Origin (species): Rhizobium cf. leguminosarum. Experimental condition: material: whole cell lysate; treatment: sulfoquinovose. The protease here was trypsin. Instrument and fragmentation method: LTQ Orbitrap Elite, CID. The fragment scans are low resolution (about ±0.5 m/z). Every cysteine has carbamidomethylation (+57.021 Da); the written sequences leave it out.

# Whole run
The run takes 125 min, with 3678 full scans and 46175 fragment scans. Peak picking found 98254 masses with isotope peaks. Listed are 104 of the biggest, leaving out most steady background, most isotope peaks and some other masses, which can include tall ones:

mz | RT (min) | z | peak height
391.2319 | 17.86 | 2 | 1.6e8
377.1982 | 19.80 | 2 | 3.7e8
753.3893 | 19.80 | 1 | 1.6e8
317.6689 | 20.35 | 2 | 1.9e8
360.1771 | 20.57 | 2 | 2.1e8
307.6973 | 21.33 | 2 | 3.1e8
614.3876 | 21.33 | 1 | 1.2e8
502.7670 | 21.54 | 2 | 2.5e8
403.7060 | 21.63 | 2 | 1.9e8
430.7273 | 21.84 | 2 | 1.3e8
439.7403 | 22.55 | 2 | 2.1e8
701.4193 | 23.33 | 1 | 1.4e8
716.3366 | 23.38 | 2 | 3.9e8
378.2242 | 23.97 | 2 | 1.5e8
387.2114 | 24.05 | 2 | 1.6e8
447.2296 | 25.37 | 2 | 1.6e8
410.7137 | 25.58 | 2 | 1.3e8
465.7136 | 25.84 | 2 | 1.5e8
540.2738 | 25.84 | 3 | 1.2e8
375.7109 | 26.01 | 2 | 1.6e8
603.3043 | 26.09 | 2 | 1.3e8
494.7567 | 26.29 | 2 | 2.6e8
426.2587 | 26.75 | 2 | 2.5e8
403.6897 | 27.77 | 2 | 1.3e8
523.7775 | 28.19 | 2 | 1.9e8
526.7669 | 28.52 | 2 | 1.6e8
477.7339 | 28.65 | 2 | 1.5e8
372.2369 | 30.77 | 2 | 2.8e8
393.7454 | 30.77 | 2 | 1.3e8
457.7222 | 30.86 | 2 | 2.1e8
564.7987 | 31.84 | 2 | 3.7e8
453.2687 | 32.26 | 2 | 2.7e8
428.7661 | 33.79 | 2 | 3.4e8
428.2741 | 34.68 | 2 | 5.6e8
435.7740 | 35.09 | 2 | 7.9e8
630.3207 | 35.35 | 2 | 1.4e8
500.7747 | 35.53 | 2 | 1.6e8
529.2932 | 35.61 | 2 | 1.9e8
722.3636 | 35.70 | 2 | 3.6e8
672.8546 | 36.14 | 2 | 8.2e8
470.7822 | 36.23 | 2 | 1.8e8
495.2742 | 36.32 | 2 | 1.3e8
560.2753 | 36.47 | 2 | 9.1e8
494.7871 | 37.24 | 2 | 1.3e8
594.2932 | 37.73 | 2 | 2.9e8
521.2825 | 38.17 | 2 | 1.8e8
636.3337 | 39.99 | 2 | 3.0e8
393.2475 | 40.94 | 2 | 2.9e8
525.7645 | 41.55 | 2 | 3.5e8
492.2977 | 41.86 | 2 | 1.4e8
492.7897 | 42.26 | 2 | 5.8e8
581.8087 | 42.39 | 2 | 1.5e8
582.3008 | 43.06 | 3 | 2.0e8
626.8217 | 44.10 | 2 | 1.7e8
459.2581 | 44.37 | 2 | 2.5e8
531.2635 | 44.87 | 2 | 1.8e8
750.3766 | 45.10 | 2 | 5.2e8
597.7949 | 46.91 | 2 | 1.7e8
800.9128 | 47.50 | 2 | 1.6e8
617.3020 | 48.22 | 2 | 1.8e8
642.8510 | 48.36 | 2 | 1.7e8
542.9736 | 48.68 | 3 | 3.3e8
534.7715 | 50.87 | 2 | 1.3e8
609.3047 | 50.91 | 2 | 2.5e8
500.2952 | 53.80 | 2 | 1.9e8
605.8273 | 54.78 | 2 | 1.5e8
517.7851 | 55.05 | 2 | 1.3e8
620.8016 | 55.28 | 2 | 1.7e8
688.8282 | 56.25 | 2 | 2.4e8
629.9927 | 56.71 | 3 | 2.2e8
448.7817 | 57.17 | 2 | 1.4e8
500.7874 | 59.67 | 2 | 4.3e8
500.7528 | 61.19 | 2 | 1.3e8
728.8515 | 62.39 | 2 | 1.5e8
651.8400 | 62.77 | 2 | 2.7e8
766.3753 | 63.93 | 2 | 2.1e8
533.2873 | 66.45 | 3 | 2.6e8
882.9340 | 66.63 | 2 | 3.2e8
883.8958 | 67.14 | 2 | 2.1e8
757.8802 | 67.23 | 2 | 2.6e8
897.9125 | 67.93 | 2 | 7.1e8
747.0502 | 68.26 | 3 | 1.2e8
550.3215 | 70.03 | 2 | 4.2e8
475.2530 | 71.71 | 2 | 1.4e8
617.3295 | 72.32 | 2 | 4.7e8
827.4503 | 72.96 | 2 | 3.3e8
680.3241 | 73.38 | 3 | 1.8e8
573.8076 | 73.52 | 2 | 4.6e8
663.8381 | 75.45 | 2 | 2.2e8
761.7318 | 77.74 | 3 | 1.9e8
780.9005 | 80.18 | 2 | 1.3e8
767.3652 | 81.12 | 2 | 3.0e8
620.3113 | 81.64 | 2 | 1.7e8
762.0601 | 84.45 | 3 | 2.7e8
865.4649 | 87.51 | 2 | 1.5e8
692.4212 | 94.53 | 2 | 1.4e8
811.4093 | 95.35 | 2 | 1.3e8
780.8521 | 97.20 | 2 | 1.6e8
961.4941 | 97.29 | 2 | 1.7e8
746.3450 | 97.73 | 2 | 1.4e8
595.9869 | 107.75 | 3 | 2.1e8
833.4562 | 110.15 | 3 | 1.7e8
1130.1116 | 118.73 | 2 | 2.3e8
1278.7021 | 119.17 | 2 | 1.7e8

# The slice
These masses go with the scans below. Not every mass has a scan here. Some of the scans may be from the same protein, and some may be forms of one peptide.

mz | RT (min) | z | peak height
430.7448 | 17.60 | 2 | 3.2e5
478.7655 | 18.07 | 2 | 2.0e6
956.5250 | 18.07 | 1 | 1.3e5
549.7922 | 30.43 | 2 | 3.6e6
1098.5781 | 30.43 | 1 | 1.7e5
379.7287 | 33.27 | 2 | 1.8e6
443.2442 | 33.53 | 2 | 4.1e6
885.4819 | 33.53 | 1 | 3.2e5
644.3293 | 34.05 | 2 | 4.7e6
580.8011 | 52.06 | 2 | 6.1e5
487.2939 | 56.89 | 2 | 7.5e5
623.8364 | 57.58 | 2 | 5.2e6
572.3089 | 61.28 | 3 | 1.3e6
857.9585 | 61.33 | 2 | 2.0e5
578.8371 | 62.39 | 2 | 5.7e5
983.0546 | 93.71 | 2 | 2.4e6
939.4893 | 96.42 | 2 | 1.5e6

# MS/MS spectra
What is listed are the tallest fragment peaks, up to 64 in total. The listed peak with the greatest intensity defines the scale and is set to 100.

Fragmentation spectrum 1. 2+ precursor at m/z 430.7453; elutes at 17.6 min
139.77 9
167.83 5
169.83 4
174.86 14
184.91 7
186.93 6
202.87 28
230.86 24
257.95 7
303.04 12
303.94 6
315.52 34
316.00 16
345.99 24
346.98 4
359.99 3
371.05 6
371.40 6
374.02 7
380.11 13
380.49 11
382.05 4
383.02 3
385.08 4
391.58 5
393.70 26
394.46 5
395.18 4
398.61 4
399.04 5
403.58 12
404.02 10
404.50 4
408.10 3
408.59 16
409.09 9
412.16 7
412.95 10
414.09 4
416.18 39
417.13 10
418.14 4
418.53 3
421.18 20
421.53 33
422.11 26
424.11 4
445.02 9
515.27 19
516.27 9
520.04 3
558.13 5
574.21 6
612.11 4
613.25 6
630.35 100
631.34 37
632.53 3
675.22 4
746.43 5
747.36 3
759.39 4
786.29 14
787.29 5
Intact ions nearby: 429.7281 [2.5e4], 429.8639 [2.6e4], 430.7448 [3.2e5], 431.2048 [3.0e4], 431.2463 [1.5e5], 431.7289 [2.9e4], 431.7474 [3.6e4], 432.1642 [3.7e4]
Fragment assignments: 630.35 y_5, 416.18 y_3, 631.34 y_5 isotope, 315.52 y_5++, 421.53 precursor-H2O++, 202.87 a_2, 345.99 b_3, 230.86 b_2, 515.27 y_4, 174.86 y_1, 380.11 y_6++, 303.04 y_2, 417.13 y_3 isotope, 516.27 y_4 isotope, 445.02 b_4, 613.25 y_5-NH3, 558.13 b_5, 759.39 y_6
Possible peptides: {"TEDVIKR": "very strong"}

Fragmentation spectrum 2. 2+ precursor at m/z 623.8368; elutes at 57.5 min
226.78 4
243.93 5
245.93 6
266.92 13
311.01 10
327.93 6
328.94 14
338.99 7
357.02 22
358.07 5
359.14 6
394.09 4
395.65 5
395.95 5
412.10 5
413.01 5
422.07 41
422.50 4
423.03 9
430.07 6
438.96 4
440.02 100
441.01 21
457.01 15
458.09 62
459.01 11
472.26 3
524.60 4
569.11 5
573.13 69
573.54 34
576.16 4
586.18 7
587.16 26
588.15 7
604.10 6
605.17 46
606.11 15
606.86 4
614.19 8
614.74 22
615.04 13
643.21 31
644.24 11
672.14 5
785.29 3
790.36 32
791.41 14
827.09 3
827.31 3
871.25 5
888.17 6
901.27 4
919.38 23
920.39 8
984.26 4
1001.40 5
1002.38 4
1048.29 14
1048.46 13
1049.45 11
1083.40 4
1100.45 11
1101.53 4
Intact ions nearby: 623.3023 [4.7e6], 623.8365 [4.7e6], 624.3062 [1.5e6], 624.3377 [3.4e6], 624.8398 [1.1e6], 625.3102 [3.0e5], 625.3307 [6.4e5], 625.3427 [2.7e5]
Fragment assignments: 573.13 y_10++, 790.36 y_7, 643.21 y_6, 919.38 y_8, 614.74 precursor-H2O++, 457.01 b_4, 1048.29 y_9, 791.41 y_7 isotope, 644.24 y_6 isotope, 1100.45 b_10, 311.01 b_3-NH3, 920.39 y_8 isotope, 888.17 b_8, 604.10 b_5, 327.93 b_3, 245.93 y_2, 359.14 y_3, 395.65 y_7++, 1001.40 b_9, 871.25 b_8-NH3, 1101.53 b_10 isotope, 576.16 a_5, 984.26 b_9-NH3, 1083.40 b_10-NH3, 438.96 b_4-H2O, 472.26 y_4
Possible peptides: {"TPEEFGNIIVK": "very strong"}

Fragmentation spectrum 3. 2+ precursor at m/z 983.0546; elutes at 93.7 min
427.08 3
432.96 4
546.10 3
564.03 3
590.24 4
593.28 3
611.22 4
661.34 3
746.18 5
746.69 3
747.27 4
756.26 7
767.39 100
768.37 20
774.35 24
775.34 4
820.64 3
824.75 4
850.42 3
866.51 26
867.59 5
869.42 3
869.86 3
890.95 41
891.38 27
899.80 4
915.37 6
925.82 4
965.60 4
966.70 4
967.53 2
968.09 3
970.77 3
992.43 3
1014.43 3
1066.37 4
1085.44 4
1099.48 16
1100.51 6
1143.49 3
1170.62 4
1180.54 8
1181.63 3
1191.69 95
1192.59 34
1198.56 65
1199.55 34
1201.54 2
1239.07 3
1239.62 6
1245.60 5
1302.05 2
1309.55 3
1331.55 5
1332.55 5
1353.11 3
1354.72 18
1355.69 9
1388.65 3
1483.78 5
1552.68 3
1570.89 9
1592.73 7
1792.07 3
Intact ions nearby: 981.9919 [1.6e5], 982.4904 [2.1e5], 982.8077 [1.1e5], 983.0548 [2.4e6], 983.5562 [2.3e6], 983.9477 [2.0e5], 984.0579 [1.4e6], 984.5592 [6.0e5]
Fragment assignments: 767.39 y_7, 1191.69 y_11, 1198.56 b_11, 890.95 y_16++, 1192.59 y_11 isotope, 1199.55 b_11 isotope, 866.51 y_8, 774.35 b_7, 768.37 y_7 isotope, 1354.72 y_12, 1099.48 b_10, 1570.89 y_14, 1355.69 y_12 isotope, 1180.54 b_11-H2O, 756.26 b_7-H2O, 1592.73 b_15, 1100.51 b_10 isotope, 1483.78 y_13, 867.59 y_8 isotope, 1170.62 a_11, 775.34 b_7 isotope, 965.60 y_9, 611.22 b_6, 593.28 b_6-H2O, 1181.63 b_11-H2O isotope
Possible peptides: {"ALPISEYPEVVPPSIVVR": "very strong"}

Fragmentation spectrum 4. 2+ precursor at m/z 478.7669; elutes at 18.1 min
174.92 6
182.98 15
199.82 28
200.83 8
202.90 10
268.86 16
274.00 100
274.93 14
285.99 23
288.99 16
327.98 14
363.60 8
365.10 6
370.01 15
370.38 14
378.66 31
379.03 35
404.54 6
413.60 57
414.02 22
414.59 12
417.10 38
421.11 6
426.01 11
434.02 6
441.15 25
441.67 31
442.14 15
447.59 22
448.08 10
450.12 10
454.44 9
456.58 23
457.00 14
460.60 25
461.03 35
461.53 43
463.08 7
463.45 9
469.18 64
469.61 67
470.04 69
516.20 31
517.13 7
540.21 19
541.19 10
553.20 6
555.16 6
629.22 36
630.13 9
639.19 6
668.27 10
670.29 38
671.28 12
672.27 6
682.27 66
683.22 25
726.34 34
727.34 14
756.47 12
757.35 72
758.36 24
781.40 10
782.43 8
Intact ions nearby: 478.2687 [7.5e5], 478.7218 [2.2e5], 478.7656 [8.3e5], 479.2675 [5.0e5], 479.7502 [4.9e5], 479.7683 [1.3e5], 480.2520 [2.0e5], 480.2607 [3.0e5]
Fragment assignments: 757.35 y_6, 470.04 precursor-H2O++, 417.10 y_3, 629.22 y_5, 516.20 y_4, 441.15 b_4, 758.36 y_6 isotope, 540.21 b_5, 288.99 y_2, 182.98 b_2-NH3, 327.98 b_3, 668.27 b_6, 630.13 y_5 isotope, 517.13 y_4 isotope, 174.92 y_1
Possible peptides: {"AQQLVQNR": "very strong"}

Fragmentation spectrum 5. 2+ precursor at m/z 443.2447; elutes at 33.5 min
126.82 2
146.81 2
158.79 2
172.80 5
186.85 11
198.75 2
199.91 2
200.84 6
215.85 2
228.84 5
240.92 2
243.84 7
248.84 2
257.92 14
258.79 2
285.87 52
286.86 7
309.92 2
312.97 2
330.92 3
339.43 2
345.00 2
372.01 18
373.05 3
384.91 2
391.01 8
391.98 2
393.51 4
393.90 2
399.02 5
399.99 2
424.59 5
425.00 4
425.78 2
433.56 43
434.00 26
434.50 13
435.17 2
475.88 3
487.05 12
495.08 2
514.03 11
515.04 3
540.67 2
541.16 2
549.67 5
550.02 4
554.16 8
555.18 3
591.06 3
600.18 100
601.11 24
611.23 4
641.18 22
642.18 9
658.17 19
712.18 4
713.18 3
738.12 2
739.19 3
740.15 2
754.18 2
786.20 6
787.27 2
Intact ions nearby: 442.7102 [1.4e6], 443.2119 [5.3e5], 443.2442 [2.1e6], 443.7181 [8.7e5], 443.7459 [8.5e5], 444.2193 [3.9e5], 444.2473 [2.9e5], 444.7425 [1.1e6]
Fragment assignments: 600.18 y_5, 285.87 b_2, 434.00 precursor-H2O++, 601.11 y_5 isotope, 372.01 y_3, 257.92 a_2 or y_2-NH3, 487.05 y_4, 514.03 b_4, 786.20 y_6, 399.02 b_3, 611.23 b_5, 393.51 y_6++, 373.05 y_3 isotope, 739.19 b_6, 515.04 b_4 isotope, 787.27 y_6 isotope
Possible peptides: {"VWIDPQK": "very strong"}

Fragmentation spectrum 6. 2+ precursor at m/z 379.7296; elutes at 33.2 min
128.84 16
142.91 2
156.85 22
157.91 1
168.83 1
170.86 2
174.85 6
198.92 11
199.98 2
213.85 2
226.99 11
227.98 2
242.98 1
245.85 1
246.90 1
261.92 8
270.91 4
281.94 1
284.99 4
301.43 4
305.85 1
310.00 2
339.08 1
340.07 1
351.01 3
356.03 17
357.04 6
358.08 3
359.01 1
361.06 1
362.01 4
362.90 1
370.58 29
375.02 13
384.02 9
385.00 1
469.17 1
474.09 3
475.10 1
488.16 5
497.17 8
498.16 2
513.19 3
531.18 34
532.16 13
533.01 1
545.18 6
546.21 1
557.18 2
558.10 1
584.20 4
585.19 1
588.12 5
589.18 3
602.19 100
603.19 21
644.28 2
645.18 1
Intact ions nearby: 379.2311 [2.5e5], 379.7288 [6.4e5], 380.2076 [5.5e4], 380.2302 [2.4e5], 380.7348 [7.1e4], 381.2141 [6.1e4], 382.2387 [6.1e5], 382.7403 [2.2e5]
Fragment assignments: 602.19 y_6, 370.58 precursor-H2O++, 156.85 b_2, 603.19 y_6 isotope, 356.03 a_5, 128.84 a_2, 375.02 y_3, 384.02 b_5, 497.17 b_6, 261.92 y_2, 174.85 y_1, 545.18 y_5, 488.16 y_4, 270.91 b_4, 351.01 y_7++, 213.85 b_3, 498.16 b_6 isotope, 546.21 y_5 isotope, 385.00 b_5 isotope
Possible peptides: {"GVGGLLSR": "very strong"}

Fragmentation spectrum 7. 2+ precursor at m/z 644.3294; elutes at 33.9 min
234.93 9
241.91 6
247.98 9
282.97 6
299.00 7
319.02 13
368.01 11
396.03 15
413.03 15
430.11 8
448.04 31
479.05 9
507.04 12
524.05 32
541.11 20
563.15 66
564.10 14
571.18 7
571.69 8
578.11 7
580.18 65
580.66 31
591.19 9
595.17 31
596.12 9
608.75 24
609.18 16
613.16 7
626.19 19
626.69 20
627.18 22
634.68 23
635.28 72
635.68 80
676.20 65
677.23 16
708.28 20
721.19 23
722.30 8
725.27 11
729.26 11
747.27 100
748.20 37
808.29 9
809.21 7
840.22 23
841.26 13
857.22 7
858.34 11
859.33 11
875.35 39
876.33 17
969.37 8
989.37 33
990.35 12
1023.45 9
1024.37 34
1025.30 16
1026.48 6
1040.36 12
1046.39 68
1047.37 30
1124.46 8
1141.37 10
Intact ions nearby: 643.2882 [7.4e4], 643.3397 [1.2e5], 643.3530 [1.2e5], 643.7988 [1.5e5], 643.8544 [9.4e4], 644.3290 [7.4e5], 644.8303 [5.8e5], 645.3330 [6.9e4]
Fragment assignments: 747.27 y_7, 635.68 precursor-H2O++, 1046.39 y_10, 563.15 y_5, 676.20 y_6, 580.18 y_11++, 875.35 y_8, 748.20 y_7 isotope, 989.37 y_9, 524.05 y_10++ or b_6-NH3, 448.04 y_4, 595.17 b_7-NH3, 1047.37 y_10 isotope, 608.75 y_12++, 840.22 b_9, 708.28 b_8-NH3, 541.11 b_6, 876.33 y_8 isotope, 677.23 y_6 isotope, 396.03 b_5-NH3, 413.03 b_5, 564.10 y_5 isotope, 319.02 y_3, 841.26 b_9 isotope, 1040.36 b_11, 990.35 y_9 isotope, 725.27 b_8, 729.26 y_7-H2O, 858.34 y_8-NH3, 1141.37 b_12, 596.12 b_7-NH3 isotope, 247.98 y_2, 1023.45 b_11-NH3, 969.37 b_10, 430.11 y_4-H2O, 1124.46 b_12-NH3, 857.22 y_8-H2O, 299.00 b_4, 241.91 b_3
Possible peptides: {"AGLGNQALDEATK": "very strong"}

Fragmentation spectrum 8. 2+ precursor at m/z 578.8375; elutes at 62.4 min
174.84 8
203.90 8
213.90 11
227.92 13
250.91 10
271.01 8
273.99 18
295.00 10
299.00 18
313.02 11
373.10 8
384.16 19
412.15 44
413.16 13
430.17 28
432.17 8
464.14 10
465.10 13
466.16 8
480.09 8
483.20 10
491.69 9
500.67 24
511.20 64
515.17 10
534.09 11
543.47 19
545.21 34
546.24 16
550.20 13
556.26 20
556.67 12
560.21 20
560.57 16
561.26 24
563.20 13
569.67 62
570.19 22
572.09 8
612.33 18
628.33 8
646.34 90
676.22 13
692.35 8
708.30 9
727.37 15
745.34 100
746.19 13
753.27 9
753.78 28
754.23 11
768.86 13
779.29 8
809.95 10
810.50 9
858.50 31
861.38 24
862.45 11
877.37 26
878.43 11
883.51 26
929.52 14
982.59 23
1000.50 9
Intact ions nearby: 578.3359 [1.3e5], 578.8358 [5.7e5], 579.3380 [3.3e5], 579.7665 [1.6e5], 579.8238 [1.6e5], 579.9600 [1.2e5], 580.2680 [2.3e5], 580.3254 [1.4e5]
Fragment assignments: 745.34 y_7, 646.34 y_6, 511.20 b_6, 569.67 precursor-H2O++, 412.15 b_5, 545.21 y_5, 858.50 y_8, 430.17 y_4, 883.51 b_10, 500.67 y_10++, 982.59 b_11, 384.16 a_5, 612.33 b_7, 299.00 b_4, 273.99 y_2, 546.24 y_5 isotope, 727.37 b_8, 929.52 y_9, 413.16 b_5 isotope, 550.20 y_11++, 227.92 b_3, 746.19 y_7 isotope, 1000.50 y_10, 373.10 y_3, 271.01 a_4
Possible peptides: {"GVAALVTDGVVR": "very strong"}

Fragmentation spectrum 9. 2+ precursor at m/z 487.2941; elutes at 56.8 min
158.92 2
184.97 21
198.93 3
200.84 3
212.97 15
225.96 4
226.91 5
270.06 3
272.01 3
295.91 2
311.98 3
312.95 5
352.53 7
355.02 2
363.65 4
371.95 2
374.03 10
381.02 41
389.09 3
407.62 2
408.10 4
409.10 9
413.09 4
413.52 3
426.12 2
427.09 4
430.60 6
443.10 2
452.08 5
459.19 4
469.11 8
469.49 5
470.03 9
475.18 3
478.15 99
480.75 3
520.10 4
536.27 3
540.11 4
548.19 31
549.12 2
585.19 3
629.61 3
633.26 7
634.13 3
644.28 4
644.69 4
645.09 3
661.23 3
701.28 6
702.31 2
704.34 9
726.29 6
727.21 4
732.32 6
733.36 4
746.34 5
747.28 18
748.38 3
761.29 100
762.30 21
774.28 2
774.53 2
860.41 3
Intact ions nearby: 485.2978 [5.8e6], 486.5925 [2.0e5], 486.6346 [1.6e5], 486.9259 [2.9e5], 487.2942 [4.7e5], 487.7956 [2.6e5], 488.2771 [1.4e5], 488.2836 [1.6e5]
Fragment assignments: 761.29 y_7, 478.15 precursor-H2O++, 381.02 y_7++, 184.97 a_2, 762.30 y_7 isotope, 212.97 b_2, 704.34 y_6, 389.09 y_3, 860.41 y_8, 585.19 b_6, 536.27 y_4
Possible peptides: {"IVGPAFTLR": "strong"}

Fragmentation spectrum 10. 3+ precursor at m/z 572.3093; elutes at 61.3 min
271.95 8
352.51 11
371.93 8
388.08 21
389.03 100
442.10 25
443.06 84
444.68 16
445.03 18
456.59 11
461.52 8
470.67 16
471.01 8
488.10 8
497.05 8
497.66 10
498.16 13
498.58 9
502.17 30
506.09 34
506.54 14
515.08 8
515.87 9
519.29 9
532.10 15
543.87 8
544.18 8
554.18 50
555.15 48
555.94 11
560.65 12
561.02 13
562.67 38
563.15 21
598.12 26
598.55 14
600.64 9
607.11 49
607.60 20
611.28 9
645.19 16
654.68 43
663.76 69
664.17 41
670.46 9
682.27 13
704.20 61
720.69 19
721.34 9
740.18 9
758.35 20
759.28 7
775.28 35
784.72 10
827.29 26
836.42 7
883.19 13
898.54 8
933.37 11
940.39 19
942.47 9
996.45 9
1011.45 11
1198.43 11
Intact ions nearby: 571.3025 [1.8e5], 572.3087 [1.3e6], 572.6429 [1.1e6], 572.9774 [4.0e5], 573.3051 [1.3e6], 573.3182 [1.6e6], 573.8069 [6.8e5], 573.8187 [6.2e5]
Fragment assignments: 389.03 y_3, 663.76 b_14++, 704.20 y_6, 607.11 b_13++, 562.67 b_12-H2O++, 775.28 y_7, 506.09 b_11++, 502.17 y_4, 827.29 b_9, 442.10 b_4, 388.08 y_7++, 720.69 b_15++, 940.39 b_10, 470.67 b_10++, 444.68 y_8++, 1011.45 b_11, 784.72 b_16++ or y_16-H2O++, 371.93 y_3-NH3, 461.52 b_10-H2O++
Possible peptides: {"KTPDLSGGAIAMALNQK": "very strong"}

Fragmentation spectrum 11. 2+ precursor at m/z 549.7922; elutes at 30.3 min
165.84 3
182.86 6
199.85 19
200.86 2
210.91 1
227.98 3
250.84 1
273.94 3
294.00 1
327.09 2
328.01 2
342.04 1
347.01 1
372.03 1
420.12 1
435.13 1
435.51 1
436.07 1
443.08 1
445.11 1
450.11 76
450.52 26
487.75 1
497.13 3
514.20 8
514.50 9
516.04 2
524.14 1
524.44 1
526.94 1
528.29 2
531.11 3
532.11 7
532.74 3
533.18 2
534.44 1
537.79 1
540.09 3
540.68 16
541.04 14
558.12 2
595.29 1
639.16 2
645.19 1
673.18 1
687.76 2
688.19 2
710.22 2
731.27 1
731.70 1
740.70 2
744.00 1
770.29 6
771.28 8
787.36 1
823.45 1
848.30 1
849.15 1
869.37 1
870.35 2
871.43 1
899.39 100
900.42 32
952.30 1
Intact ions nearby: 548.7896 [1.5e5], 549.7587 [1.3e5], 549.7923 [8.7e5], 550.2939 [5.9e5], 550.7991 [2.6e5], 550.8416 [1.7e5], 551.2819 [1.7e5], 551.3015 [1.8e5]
Fragment assignments: 899.39 y_8, 450.11 y_8++, 900.42 y_8 isotope, 199.85 b_2, 540.68 precursor-H2O++, 514.50 y_9++, 182.86 b_2-NH3, 540.09 y_5-H2O, 558.12 y_5
Possible peptides: {"AQPEDIGQLK": "strong"}

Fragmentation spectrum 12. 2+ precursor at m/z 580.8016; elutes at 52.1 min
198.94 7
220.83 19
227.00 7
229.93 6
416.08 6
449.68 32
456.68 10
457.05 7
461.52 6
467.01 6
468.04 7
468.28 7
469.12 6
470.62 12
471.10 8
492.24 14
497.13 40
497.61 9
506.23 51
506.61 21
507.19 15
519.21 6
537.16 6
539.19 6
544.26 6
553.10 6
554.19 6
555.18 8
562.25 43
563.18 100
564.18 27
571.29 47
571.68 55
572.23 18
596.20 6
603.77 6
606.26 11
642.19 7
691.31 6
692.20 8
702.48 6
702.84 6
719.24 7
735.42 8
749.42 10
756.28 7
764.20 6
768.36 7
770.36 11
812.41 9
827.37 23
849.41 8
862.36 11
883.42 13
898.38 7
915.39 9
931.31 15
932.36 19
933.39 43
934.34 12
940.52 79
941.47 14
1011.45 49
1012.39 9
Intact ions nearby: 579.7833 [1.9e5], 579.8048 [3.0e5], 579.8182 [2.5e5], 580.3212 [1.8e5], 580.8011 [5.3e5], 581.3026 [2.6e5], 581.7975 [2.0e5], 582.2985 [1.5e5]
Compared with scan 10, this peptide measures about 554.32 Da lighter. The peaks in common include scan 10's b_9, b_10, b_11 and b_11++. Shifted by that mass: scan 10's y_7 to 220.83 (y_2 here).
Fragment assignments: 940.52 b_10, 571.68 precursor-H2O++, 506.23 b_11++, 1011.45 b_11, 827.37 b_9, 220.83 y_2, 931.31 y_10, 941.47 b_10 isotope, 606.26 y_7, 1012.39 b_11 isotope, 555.18 b_5, 756.28 b_8, 719.24 y_8, 642.19 b_6, 537.16 b_5-H2O, 519.21 y_6, 229.93 b_2
Possible peptides: {"KTPDLSGGAIAM": "very strong"}

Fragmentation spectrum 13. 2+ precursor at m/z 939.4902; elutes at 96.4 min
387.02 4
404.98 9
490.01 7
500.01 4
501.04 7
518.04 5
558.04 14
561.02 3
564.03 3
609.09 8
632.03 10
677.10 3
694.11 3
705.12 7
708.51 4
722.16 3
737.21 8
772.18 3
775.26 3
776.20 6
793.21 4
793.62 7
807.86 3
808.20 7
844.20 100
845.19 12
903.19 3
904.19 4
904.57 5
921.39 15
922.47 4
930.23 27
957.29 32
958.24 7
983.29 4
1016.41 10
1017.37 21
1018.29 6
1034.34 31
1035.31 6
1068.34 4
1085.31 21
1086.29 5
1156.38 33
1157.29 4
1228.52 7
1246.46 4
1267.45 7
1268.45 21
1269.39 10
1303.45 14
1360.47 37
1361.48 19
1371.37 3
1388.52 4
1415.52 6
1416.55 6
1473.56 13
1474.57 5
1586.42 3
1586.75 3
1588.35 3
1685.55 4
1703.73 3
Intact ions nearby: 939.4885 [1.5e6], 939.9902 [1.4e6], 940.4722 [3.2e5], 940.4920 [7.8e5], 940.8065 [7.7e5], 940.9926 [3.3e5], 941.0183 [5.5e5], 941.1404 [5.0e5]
Fragment assignments: 844.20 y_8, 1360.47 y_13, 1156.38 y_11, 957.29 y_9, 1034.34 b_9, 930.23 precursor-H2O++, 1085.31 y_10, 1017.37 b_9-NH3, 1361.48 y_13 isotope, 921.39 b_8, 558.04 b_5-NH3, 1303.45 y_12, 1473.56 y_14, 845.19 y_8 isotope, 632.03 y_6, 1016.41 b_9-H2O, 404.98 b_3, 737.21 y_14++, 1228.52 b_11-H2O, 501.04 b_4-NH3, 705.12 b_6-NH3, 958.24 y_9 isotope, 776.20 b_7-NH3, 1018.29 b_9-NH3 isotope, 1035.31 b_9 isotope, 1086.29 y_10 isotope, 518.04 b_4, 1474.57 y_14 isotope, 793.21 b_7, 1388.52 b_13, 922.47 b_8 isotope, 1068.34 y_10-NH3, 1157.29 y_11 isotope, 500.01 b_4-H2O, 904.19 b_8-NH3, 1246.46 b_11, 387.02 b_3-H2O, 561.02 y_5, 722.16 b_6, 1586.75 y_15, 1703.73 b_16, 903.19 b_8-H2O, 775.26 b_7-H2O, 694.11 a_6
Possible peptides: {"QYLIGFAQLPDAASLDR": "very strong"}

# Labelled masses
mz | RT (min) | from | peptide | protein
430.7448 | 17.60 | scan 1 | TEDVIKR | bepE
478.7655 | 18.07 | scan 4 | AQQLVQNR | bepE
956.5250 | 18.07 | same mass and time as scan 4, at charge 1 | AQQLVQNR | bepE
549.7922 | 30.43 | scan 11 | AQPEDIGQLK | bepE
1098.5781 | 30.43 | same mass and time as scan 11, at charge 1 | AQPEDIGQLK | bepE
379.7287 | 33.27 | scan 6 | GVGGLLSR | bepE
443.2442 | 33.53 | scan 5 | VWIDPQK | bepE
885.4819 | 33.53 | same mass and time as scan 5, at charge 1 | VWIDPQK | bepE
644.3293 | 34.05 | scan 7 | AGLGNQALDEATK | bepE
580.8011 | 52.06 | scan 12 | KTPDLSGGAIAM | bepE
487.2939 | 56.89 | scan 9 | IVGPAFTLR | Ribonuclease activity regulator RraA (A0A6P0B1T5)
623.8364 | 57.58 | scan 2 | TPEEFGNIIVK | bepE
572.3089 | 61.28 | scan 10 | KTPDLSGGAIAMALNQK | bepE
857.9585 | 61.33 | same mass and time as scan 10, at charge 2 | KTPDLSGGAIAMALNQK | bepE
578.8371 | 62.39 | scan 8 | GVAALVTDGVVR | Ribonuclease activity regulator RraA (A0A6P0B1T5)
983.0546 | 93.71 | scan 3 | ALPISEYPEVVPPSIVVR | bepE
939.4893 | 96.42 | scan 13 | QYLIGFAQLPDAASLDR | bepE

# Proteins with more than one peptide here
- Scans 1, 2, 3, 4, 5, 6, 7, 10, 11, 12 and 13: 11 peptides of Efflux pump membrane transporter (bepE, A0A2K9Z7E9, Rhizobium leguminosarum). These scans cover residues 31-48, 105-112, 189-195, 245-255, 538-545, 578-601, 646-662, 696-708 and 788-797 of its 1066 residues.
- Scans 8 and 9: 2 peptides of Ribonuclease activity regulator RraA (GR204_02340, A0A6P0B1T5, Rhizobium leguminosarum). These scans cover residues 46-54 and 112-123 of its 236 residues.